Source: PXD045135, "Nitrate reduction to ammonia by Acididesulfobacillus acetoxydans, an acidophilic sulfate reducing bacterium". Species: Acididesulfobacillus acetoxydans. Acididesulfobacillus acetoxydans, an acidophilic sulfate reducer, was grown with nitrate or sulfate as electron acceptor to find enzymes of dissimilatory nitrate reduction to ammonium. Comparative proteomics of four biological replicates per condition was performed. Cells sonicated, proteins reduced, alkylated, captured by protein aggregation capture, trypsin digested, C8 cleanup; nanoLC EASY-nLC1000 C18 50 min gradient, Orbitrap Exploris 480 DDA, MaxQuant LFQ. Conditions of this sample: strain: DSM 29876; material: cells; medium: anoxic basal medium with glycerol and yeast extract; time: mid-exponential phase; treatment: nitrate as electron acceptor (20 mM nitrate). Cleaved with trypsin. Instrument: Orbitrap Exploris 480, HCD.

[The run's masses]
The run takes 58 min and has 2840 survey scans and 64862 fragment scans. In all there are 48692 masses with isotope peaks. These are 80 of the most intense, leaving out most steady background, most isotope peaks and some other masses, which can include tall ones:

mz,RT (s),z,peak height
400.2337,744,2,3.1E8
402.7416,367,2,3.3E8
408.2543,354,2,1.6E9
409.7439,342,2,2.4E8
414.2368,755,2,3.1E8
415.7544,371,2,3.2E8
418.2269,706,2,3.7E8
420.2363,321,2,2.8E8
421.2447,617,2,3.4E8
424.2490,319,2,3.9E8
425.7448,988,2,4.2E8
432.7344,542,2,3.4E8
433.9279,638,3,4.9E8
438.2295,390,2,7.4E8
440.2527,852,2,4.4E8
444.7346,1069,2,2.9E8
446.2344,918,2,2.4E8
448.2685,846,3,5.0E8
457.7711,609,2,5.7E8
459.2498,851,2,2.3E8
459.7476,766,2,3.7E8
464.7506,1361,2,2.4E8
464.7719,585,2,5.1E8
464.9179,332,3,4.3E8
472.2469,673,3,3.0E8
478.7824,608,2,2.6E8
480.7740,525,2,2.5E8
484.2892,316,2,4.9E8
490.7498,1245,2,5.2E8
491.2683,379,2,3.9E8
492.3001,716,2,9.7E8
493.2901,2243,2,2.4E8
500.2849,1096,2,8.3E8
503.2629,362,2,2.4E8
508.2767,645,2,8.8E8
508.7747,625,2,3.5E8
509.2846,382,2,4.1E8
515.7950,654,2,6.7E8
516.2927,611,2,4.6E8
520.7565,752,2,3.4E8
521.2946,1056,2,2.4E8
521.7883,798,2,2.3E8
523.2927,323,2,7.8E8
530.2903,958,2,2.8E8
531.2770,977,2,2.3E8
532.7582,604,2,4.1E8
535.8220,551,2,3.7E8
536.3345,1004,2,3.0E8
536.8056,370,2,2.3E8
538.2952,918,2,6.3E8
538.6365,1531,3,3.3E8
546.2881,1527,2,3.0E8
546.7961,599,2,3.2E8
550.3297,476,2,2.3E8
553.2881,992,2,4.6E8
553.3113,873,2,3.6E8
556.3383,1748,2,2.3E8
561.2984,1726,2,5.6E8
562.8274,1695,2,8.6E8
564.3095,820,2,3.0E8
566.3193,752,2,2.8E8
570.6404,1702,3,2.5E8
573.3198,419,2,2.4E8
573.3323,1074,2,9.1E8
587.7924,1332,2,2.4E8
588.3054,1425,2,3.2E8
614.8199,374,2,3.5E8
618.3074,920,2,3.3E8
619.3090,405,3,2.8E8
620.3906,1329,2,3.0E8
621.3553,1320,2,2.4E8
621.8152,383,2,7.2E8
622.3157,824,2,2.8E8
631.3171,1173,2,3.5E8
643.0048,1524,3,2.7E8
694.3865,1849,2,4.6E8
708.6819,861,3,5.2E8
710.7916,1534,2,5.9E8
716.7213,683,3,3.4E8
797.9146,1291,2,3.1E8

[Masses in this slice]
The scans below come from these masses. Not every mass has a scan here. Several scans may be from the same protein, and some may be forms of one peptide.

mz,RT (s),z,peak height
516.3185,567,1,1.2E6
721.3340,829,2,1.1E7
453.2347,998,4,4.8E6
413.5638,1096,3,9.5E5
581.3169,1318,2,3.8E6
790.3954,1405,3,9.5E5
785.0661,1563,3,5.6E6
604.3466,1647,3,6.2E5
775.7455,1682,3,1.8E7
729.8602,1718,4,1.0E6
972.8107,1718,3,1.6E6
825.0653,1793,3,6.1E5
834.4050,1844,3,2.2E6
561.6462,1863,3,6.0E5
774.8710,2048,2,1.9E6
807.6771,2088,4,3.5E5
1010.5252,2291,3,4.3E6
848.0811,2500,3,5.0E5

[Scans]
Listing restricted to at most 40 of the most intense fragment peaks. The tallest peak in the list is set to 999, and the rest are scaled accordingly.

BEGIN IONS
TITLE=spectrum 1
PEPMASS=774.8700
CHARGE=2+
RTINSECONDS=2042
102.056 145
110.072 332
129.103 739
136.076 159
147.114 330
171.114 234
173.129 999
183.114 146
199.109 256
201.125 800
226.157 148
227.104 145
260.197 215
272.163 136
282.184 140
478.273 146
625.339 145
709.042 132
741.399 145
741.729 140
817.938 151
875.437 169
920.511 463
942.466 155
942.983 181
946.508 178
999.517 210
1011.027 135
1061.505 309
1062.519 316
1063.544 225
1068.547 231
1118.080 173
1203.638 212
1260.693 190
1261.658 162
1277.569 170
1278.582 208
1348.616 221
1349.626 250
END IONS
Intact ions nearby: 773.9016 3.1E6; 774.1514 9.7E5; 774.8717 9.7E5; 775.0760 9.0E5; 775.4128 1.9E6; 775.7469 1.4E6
Interpreted peaks:
- 147.114: y1 +K
- 260.197: y2 +I
- 478.273: y4 +SM
- 625.339: y5 +F
- 875.437: y7 +SY
- 1061.505: y9 +GE
- 1277.569: y11 +SE
- 1348.616: y12 +A
- 201.125: b2 +SI
- 272.163: b3 +A
- 129.103: y1-H2O
- 183.114: b2-H2O
- 173.129: a2
- 102.056: imm(E)
- 136.076: imm(Y)
- 1278.582: y11 iso1
- 1349.626: y12 iso1
Match: SIASEGESYFSMIK (99%)
Protein: Periplasmic dipeptide transport protein (DEACI_3319, A0A8S0X6L4)

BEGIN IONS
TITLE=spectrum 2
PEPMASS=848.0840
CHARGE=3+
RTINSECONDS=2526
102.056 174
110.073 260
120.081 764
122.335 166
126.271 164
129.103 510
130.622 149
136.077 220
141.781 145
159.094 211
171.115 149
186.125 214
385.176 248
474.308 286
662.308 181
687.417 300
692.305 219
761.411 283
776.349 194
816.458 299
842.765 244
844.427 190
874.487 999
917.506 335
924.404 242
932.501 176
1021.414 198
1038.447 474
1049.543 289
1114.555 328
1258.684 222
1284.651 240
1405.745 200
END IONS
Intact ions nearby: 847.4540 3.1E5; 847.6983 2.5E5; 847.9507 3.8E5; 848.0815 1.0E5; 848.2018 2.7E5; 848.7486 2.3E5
Interpreted peaks:
- 692.305: y6
- 924.404: y8 +TM
- 1038.447: y9 +N
- 761.411: b6
- 874.487: b7 +I
- 1258.684: b11
- 1405.745: b12 +F
- 129.103: y1-H2O
- 1021.414: y9-NH3
- 385.176: internal PTAD
- 120.081: imm(F)
- 159.094: imm(W)
Match: KLDFAWIPTADFVNTMNDANMK (60%); alternatively other (40%)
Protein: Periplasmic dipeptide transport protein (DEACI_3319, A0A8S0X6L4), if the peptide is right

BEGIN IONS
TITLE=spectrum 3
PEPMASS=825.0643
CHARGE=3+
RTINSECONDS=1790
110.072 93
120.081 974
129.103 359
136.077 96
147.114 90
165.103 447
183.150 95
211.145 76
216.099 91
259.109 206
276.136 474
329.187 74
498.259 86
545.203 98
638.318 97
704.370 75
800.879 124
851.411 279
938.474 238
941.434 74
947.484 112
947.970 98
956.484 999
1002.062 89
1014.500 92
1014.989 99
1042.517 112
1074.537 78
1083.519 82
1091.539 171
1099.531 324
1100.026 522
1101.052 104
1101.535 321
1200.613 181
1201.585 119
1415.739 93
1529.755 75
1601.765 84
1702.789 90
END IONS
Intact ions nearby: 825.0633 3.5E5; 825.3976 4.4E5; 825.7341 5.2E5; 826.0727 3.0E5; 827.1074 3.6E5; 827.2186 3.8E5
Interpreted peaks:
- 147.114: y1 +K
- 704.370: y6
- 938.474: y8 +SF
- 1101.535: y9 +Y
- 1200.613: y10 +V
- 800.879: y14²⁺
- 851.411: y15²⁺ +T
- 956.484: y17²⁺ +PL
- 1042.517: y19²⁺ +GD
- 1099.531: y20²⁺ +N
- 276.136: b2 +FQ
- 129.103: y1-H2O
- 1083.519: y9-H2O
- 947.484: y17-H2O²⁺
- 947.970: y17-NH3²⁺
- 259.109: b2-NH3
- 545.203: b5-NH3
- 183.150: internal PL-CO
- 211.145: internal PL
- 498.259: internal PLTAD
- 120.081: imm(F)
- 136.077: imm(Y)
- 1100.026: y20²⁺ iso1
Match: FQNGDPLTADDVVYSFNREASK (90%)
Protein: Periplasmic dipeptide transport protein (DEACI_3319, A0A8S0X6L4)

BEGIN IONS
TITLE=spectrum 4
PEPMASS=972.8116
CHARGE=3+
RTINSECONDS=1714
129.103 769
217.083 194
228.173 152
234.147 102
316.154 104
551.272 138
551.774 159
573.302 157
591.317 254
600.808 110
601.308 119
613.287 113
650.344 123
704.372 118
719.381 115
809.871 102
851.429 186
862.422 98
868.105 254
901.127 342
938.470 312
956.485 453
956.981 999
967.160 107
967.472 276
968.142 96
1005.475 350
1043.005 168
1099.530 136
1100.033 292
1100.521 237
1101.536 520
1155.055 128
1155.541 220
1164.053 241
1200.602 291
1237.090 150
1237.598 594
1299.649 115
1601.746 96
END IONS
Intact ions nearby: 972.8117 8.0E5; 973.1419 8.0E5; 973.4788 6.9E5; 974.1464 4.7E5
Compared with scan 3, the neutral mass is about 443.24 Da heavier. Shared peaks include scan 3's y6, y8, y9, y10, y17²⁺ and y20²⁺. Moved by the same mass: that scan's b2 to 719.381 (b6 here).
Interpreted peaks:
- 234.147: y2 +SK
- 704.372: y6
- 938.470: y8 +SF
- 1101.536: y9 +Y
- 551.272: y9²⁺
- 1200.602: y10 +V
- 600.808: y10²⁺
- 650.344: y11²⁺ +V
- 956.485: y17²⁺
- 1099.530: y20²⁺ +NGD
- 1237.090: y22²⁺ +FQ
- 217.083: b2 +TD
- 316.154: b3 +V
- 591.317: b5 +KF
- 719.381: b6 +Q
- 1005.475: b9 +NGD
- 551.774: b10²⁺ +P
- 1164.053: b21²⁺
- 129.103: y1-H2O
- 573.302: b5-H2O
- 1299.649: b12-NH3
- 1155.055: b21-H2O²⁺
- 1155.541: b21-NH3²⁺
- 228.173: internal VK
- 613.287: internal PLTADD
- 601.308: y10²⁺ iso1
- 956.981: y17²⁺ iso1
- 1100.033: y20²⁺ iso1
Match: TDVKFQNGDPLTADDVVYSFNREASK (99%)
Protein: Periplasmic dipeptide transport protein (DEACI_3319, A0A8S0X6L4)

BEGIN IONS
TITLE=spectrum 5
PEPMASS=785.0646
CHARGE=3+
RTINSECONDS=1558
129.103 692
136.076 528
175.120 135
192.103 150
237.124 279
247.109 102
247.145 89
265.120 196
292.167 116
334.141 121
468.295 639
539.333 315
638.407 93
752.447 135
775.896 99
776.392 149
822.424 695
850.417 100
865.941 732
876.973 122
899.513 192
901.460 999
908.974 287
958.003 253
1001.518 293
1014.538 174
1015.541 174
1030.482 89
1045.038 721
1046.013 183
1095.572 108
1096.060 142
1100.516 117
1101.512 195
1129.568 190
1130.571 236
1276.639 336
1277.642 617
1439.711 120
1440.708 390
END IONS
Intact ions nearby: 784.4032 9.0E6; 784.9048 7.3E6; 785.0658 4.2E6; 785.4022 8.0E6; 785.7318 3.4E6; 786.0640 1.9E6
Interpreted peaks:
- 175.120: y1 +R
- 822.424: y15²⁺
- 865.941: y16²⁺ +S
- 901.460: y17²⁺ +A
- 958.003: y18²⁺ +L
- 1001.518: y19²⁺ +S
- 1045.038: y20²⁺ +S
- 265.120: b2 +YT
- 1129.568: y10-NH3
- 247.109: b2-H2O
- 334.141: b3-H2O
- 237.124: a2
- 136.076: imm(Y)
- 1130.571: y10-NH3 iso1
Match: YTSSLASPAELSQRPMGTGPFR (90%)
Protein: Periplasmic dipeptide transport protein (DEACI_3319, A0A8S0X6L4)
Further peaks fit a co-eluting peptide: KYFDDFNVAPPVR/2 at m/z 784.40, with b2 292.167, y4 468.295, y5 539.333, y6 638.407, y7 752.447, y8 899.513, y9 1014.538, b9 1100.516, y11 1276.639, y12 1439.711

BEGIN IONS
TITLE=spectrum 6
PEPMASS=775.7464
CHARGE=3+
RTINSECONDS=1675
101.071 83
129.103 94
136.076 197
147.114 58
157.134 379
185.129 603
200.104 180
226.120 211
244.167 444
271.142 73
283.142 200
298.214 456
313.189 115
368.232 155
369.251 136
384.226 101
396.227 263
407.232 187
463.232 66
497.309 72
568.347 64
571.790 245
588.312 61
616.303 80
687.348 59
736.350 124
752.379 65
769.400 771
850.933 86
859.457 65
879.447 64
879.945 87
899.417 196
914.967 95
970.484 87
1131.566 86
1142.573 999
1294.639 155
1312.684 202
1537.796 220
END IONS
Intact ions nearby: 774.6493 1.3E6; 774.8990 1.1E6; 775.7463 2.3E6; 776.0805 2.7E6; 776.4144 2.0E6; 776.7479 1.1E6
Interpreted peaks:
- 147.114: y1 +K
- 244.167: y2 +P
- 407.232: y3 +Y
- 859.457: y7
- 1142.573: y10 +PGE
- 571.790: y10²⁺
- 1312.684: y12 +GL
- 1537.796: y14 +PQ
- 769.400: y14²⁺
- 850.933: y15²⁺ +Y
- 879.447: y16²⁺ +G
- 914.967: y17²⁺ +A
- 185.129: b2 +AL
- 298.214: b3 +L
- 369.251: b4 +A
- 497.309: b5 +Q
- 568.347: b6 +A
- 129.103: y1-H2O
- 970.484: y8-H2O
- 157.134: a2
- 200.104: internal AQ
- 226.120: internal PQ
- 271.142: internal AQA
- 283.142: internal PQG
- 313.189: internal LAQ
- 384.226: internal LAQA
- 396.227: internal PQGL
- 101.071: imm(Q)
- 136.076: imm(Y)
- 879.945: y16²⁺ iso1
Match: ALLAQAGYPQGLPGEHAMIYPK (99%)
Protein: Periplasmic dipeptide transport protein (DEACI_3319, A0A8S0X6L4)

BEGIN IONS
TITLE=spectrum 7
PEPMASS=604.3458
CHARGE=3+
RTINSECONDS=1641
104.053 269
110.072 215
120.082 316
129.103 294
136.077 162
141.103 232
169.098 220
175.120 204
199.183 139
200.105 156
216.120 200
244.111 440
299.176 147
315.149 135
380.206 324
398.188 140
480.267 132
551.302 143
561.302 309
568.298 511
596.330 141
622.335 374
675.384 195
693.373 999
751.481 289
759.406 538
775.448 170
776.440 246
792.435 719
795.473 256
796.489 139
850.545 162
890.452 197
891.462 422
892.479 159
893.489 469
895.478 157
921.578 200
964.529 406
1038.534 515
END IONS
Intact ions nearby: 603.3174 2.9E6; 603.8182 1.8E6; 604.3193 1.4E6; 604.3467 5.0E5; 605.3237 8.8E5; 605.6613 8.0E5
Interpreted peaks:
- 561.302: y6
- 759.406: y8 +PT
- 380.206: y8²⁺
- 890.452: y9 +M
- 751.481: b7
- 850.545: b8 +V
- 921.578: b9 +A
- 129.103: y1-H2O
- 104.053: imm(M)
Match: KIIPDLAVAMPTVSNGGK (90%)
Protein: Periplasmic dipeptide transport protein (DEACI_3319, A0A8S0X6L4)
Further peaks fit a co-eluting peptide: GWATVAAFQTR/2 at m/z 604.32, with y1 175.120, b2 244.111, b3 315.149, y5 622.335, y6 693.373, y8 893.489, y9 964.529

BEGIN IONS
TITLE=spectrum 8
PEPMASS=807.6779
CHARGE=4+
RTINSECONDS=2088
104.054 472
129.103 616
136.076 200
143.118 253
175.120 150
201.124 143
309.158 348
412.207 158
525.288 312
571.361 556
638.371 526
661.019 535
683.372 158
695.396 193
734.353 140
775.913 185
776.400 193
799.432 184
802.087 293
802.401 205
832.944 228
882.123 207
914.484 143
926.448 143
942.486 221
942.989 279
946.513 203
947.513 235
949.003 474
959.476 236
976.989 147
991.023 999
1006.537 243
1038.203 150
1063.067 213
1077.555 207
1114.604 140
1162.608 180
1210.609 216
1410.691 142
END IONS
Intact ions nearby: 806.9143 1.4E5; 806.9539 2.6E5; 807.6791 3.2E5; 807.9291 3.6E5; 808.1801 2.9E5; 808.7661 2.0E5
Interpreted peaks:
- 571.361: y5
- 683.372: y12²⁺
- 775.913: y14²⁺ +AN
- 942.486: y17²⁺ +GYL
- 991.023: y18²⁺ +P
- 661.019: y18³⁺
- 1210.609: y22²⁺
- 525.288: b5
- 695.396: b7 +GI
- 129.103: y1-H2O
- 201.124: y2-NH3
- 143.118: a2
- 309.158: internal PPN
- 638.371: internal PAWGIL
- 104.054: imm(M)
- 136.076: imm(Y)
- 942.989: y17²⁺ iso1
Match: AVPAWGILPPNMPGYLANPAGYKYDPQKAK (90%)
Protein: Periplasmic dipeptide transport protein (DEACI_3319, A0A8S0X6L4)

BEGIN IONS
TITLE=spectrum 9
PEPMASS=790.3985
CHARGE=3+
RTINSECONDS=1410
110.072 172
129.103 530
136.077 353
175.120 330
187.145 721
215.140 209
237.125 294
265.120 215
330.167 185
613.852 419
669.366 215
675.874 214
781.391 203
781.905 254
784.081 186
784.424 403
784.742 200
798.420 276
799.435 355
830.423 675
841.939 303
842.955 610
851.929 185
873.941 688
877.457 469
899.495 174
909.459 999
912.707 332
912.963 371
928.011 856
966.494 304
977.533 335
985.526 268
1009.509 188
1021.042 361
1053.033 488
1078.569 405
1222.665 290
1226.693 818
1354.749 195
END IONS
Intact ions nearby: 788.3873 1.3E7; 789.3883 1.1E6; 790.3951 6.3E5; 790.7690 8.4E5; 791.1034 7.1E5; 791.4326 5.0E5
Compared with scan 5, this peptide measures about 16.00 Da heavier. Shared peaks include that scan's b2 and y1. Moved by the same mass, divided by the ion's charge: scan 5's y15²⁺ to 830.423, y16²⁺ to 873.941, y17²⁺ to 909.459, y19²⁺ to 1009.509, y20²⁺ to 1053.033.
Interpreted peaks:
- 175.120: y1 +R
- 781.905: y14²⁺
- 830.423: y15²⁺ +P
- 873.941: y16²⁺ +S
- 909.459: y17²⁺ +A
- 1009.509: y19²⁺ +SL
- 1053.033: y20²⁺ +S
- 265.120: b2 +YT
- 798.420: y15-CH4SO²⁺
- 841.939: y16-CH4SO²⁺
- 877.457: y17-CH4SO²⁺
- 237.125: a2
- 330.167: internal ELS
- 136.077: imm(Y)
Match: YTSSLASPAELSQRPM(ox)GTGPFR (90%)
Protein: Periplasmic dipeptide transport protein (DEACI_3319, A0A8S0X6L4)

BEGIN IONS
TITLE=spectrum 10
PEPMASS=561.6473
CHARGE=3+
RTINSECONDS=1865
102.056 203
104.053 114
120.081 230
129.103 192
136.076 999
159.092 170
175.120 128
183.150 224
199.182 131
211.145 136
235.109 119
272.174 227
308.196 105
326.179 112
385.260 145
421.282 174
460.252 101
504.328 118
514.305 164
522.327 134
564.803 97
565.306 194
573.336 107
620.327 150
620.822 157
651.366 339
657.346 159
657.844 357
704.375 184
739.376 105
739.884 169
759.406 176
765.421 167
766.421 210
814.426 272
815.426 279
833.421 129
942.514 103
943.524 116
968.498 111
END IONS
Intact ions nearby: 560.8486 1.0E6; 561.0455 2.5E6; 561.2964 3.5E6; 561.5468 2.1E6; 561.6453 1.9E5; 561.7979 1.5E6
Interpreted peaks:
- 759.406: y8
- 129.103: y1-H2O
- 199.182: a2
- 104.053: imm(M)
Match: IIPDLAVAMPTVSNGGK (60%); alternatively other (40%)
Protein: Periplasmic dipeptide transport protein (DEACI_3319, A0A8S0X6L4), if the peptide is right
Further peaks fit a co-eluting peptide: AAFEMIGEVR/2 at m/z 561.79, with y1 175.120, y4 460.252, y5 573.336, y6 704.375, y7 833.421

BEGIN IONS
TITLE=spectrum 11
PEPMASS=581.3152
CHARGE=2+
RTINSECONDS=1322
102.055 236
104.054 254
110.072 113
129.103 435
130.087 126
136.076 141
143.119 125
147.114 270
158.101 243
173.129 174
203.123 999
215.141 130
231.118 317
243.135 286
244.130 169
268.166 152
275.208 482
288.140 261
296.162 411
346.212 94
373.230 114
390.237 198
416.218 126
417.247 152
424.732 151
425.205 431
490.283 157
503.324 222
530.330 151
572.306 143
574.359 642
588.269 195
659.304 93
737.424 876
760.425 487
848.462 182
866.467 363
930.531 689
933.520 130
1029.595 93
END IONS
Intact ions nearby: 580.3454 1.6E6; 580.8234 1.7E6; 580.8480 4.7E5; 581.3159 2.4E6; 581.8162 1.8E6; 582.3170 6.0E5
Interpreted peaks:
- 147.114: y1 +K
- 275.208: y2 +K
- 390.237: y3 +D
- 503.324: y4 +I
- 574.359: y5 +A
- 737.424: y6 +Y
- 866.467: y7 +E
- 490.283: y8²⁺ +L
- 296.162: b3 +(pyro)-QAL
- 425.205: b4 +E
- 588.269: b5 +Y
- 659.304: b6 +A
- 129.103: y1-H2O
- 130.087: y1-NH3
- 848.462: y7-H2O
- 424.732: y7-H2O²⁺
- 268.166: a3
- 572.306: precursor-H2O²⁺
- 215.141: internal LE-CO
- 243.135: internal LE
- 244.130: internal DK
- 102.055: imm(E)
- 136.076: imm(Y)
Match: (pyro)-QALEYAIDKK (99%)
Protein: Periplasmic dipeptide transport protein (DEACI_3319, A0A8S0X6L4)
Further peaks fit a co-eluting peptide: MVGITEIAAQK/2 at m/z 580.82, with b2 231.118, b3 288.140, y3 346.212, y4 417.247, y5 530.330, y7 760.425, y9 930.531, y10 1029.595

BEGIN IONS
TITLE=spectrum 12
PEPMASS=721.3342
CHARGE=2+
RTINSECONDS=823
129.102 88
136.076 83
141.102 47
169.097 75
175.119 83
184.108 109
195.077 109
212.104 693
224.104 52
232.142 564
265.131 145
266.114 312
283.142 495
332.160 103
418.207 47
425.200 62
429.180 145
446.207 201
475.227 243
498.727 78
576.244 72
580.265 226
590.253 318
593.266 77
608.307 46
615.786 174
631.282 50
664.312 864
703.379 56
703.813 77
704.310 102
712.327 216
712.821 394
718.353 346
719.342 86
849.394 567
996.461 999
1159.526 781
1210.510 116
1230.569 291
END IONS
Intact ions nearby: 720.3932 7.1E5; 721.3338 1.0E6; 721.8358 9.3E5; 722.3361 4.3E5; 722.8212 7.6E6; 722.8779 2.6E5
Interpreted peaks:
- 175.119: y1 +R
- 232.142: y2 +G
- 475.227: y4 +QD
- 590.253: y5 +D
- 718.353: y6 +K
- 849.394: y7 +M
- 425.200: y7²⁺
- 996.461: y8 +F
- 498.727: y8²⁺
- 1159.526: y9 +Y
- 580.265: y9²⁺
- 1230.569: y10 +A
- 615.786: y10²⁺
- 664.312: y11²⁺ +P
- 212.104: b2 +NP
- 283.142: b3 +A
- 446.207: b4 +Y
- 593.266: b5 +F
- 1210.510: b10
- 195.077: b2-NH3
- 265.131: b3-H2O
- 266.114: b3-NH3
- 429.180: b4-NH3
- 576.244: b5-NH3
- 184.108: a2
- 712.327: precursor-H2O²⁺
- 712.821: precursor-NH3²⁺
- 141.102: internal PA-CO
- 169.097: internal PA
- 332.160: internal PAY
- 136.076: imm(Y)
Match: NPAYFMKDQDGR (99%)
Protein: Periplasmic dipeptide transport protein (DEACI_3319, A0A8S0X6L4)

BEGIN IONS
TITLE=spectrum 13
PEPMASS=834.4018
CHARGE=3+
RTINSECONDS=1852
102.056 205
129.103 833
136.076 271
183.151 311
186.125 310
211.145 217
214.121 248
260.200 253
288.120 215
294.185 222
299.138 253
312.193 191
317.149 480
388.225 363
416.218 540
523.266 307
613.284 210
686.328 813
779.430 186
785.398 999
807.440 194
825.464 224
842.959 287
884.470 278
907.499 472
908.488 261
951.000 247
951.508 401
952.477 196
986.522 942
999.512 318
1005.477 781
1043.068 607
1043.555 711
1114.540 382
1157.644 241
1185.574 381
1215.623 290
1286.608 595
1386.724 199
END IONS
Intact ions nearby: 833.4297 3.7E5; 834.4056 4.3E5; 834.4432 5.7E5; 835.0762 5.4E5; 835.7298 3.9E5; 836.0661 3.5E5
Interpreted peaks:
- 523.266: y4
- 686.328: y5 +Y
- 785.398: y6 +V
- 884.470: y7 +V
- 999.512: y8 +D
- 1114.540: y9 +D
- 1185.574: y10 +A
- 1286.608: y11 +T
- 1005.477: b9
- 1215.623: b11 +PL
- 288.120: internal TAD
- 294.185: internal PLT-H2O
- 312.193: internal PLT
- 613.284: internal PLTADD
- 136.076: imm(Y)
Match: TDVKFQNGDPLTADDVVYSFNR (90%)
Protein: Periplasmic dipeptide transport protein (DEACI_3319, A0A8S0X6L4)
Further peaks fit a co-eluting peptide: TTNVIASEAGGITQHIGAYQVEIK/3 at m/z 834.11, with y2 260.200, b3 317.149, b4 416.218, y6 779.430, y8 907.499, y10 1157.644

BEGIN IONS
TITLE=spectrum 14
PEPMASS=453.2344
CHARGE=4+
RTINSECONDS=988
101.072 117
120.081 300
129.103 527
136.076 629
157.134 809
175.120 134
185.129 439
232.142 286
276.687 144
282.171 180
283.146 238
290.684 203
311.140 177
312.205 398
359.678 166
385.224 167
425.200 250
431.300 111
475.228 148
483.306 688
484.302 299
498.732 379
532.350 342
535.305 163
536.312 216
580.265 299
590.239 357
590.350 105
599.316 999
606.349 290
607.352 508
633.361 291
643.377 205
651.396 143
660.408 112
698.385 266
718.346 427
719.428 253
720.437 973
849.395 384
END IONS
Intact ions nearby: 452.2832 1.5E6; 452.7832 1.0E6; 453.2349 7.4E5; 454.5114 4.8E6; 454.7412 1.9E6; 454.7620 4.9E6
Relative to scan 12, this peptide measures about 368.25 Da heavier. The peaks in common include scan 12's y1, y2, y4, y6, y7, y7²⁺, y8²⁺ and y9²⁺. Shifted by that mass: scan 12's b3 to 651.396 (b6 here).
Interpreted peaks:
- 175.120: y1 +R
- 232.142: y2 +G
- 475.228: y4 +QD
- 718.346: y6 +KD
- 359.678: y6²⁺
- 849.395: y7 +M
- 425.200: y7²⁺
- 498.732: y8²⁺ +F
- 580.265: y9²⁺ +Y
- 483.306: b4
- 290.684: b5²⁺ +P
- 651.396: b6 +A
- 282.171: b5-NH3²⁺
- 101.072: imm(Q)
- 120.081: imm(F)
- 136.076: imm(Y)
Match: LVRNPAYFMKDQDGR (99%)
Protein: Periplasmic dipeptide transport protein (DEACI_3319, A0A8S0X6L4)
Further peaks fit a co-eluting peptide: RIDVDVQTGKVK/3 at m/z 453.27, with b3 385.224, y4 431.300, y5 532.350, b5 599.316, y6 660.408, b6 698.385

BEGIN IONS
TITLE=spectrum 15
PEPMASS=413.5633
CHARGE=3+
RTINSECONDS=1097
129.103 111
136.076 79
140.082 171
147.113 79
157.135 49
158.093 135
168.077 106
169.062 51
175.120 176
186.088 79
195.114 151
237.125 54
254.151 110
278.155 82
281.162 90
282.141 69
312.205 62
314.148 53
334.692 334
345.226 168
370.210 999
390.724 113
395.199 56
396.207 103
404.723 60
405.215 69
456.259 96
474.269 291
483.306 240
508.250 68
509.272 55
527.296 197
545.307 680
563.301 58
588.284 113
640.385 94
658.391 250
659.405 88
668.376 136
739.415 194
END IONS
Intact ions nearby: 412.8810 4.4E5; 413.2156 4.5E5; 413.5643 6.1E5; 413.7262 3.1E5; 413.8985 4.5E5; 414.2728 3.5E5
Interpreted peaks:
- 147.113: y1 +K
- 278.155: y2 +M
- 588.284: y4 +YF
- 563.301: y9²⁺
- 483.306: b4
- 129.103: y1-H2O
- 136.076: imm(Y)
Match: LVRNPAYFMK (90%)
Protein: Periplasmic dipeptide transport protein (DEACI_3319, A0A8S0X6L4)

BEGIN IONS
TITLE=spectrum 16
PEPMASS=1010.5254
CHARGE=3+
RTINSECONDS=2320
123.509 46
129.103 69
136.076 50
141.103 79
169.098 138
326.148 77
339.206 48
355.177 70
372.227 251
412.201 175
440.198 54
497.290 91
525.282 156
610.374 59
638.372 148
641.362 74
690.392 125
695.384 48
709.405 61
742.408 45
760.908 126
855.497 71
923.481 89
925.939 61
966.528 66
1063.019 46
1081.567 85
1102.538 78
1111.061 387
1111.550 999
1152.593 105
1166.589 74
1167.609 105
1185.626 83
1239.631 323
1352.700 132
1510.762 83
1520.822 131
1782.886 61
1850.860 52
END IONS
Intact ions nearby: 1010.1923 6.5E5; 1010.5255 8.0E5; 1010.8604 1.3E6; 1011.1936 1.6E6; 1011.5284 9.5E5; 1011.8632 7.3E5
Interpreted peaks:
- 372.227: y3 +PQK
- 1166.589: y10
- 1111.061: y20²⁺
- 1167.609: y21²⁺ +L
- 339.206: b4
- 525.282: b5 +W
- 695.384: b7 +GI
- 129.103: y1-H2O
- 923.481: y7-H2O
- 1102.538: y20-NH3²⁺
- 497.290: a5
- 355.177: internal PAW
- 412.201: internal PAWG
- 440.198: internal PPNM
- 638.372: internal PAWGIL
- 136.076: imm(Y)
Match: AVPAWGILPPNMPGYLANPAGYKYDPQK with an M+1 precursor (25%); alternatively AVPAWGILPPNMPGYLAN(deam)PAGYKYDPQK (25%); alternatively other (50%)
Either deamidation, or the instrument picked a heavier isotope.
Protein: Periplasmic dipeptide transport protein (DEACI_3319, A0A8S0X6L4), if the peptide is right

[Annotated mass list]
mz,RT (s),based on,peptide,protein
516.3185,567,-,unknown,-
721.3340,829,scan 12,NPAYFMKDQDGR,Periplasmic dipeptide transport protein (A0A8S0X6L4)
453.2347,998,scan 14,LVRNPAYFMKDQDGR,Periplasmic dipeptide transport protein (A0A8S0X6L4)
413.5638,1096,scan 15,LVRNPAYFMK,Periplasmic dipeptide transport protein (A0A8S0X6L4)
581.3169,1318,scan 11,(pyro)-QALEYAIDKK,Periplasmic dipeptide transport protein (A0A8S0X6L4)
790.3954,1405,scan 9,YTSSLASPAELSQRPM(ox)GTGPFR,Periplasmic dipeptide transport protein (A0A8S0X6L4)
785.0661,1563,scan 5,YTSSLASPAELSQRPMGTGPFR,Periplasmic dipeptide transport protein (A0A8S0X6L4)
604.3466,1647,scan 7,KIIPDLAVAMPTVSNGGK,Periplasmic dipeptide transport protein (A0A8S0X6L4)
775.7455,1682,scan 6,ALLAQAGYPQGLPGEHAMIYPK,Periplasmic dipeptide transport protein (A0A8S0X6L4)
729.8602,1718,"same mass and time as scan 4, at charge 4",TDVKFQNGDPLTADDVVYSFNREASK,Periplasmic dipeptide transport protein (A0A8S0X6L4)
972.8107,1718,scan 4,TDVKFQNGDPLTADDVVYSFNREASK,Periplasmic dipeptide transport protein (A0A8S0X6L4)
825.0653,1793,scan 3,FQNGDPLTADDVVYSFNREASK,Periplasmic dipeptide transport protein (A0A8S0X6L4)
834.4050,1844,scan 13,TDVKFQNGDPLTADDVVYSFNR,Periplasmic dipeptide transport protein (A0A8S0X6L4)
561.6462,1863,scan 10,IIPDLAVAMPTVSNGGK (uncertain),"Periplasmic dipeptide transport protein (A0A8S0X6L4), if the peptide is right"
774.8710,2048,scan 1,SIASEGESYFSMIK,Periplasmic dipeptide transport protein (A0A8S0X6L4)
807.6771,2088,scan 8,AVPAWGILPPNMPGYLANPAGYKYDPQKAK,Periplasmic dipeptide transport protein (A0A8S0X6L4)
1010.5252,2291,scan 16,AVPAWGILPPNMPGYLANPAGYKYDPQK with an M+1 precursor (only a guess),"Periplasmic dipeptide transport protein (A0A8S0X6L4), if the peptide is right"
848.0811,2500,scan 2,KLDFAWIPTADFVNTMNDANMK (uncertain),"Periplasmic dipeptide transport protein (A0A8S0X6L4), if the peptide is right"

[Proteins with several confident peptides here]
- Scans 1, 3, 4, 5, 6, 7, 8, 9, 11, 12, 13, 14 and 15: 12 peptides of Periplasmic dipeptide transport protein (DEACI_3319, A0A8S0X6L4). These scans cover residues 92-109, 117-156, 207-228, 240-254, 332-341 and 351-402 of its 561 residues. Scans 2, 10 and 16 may belong here too.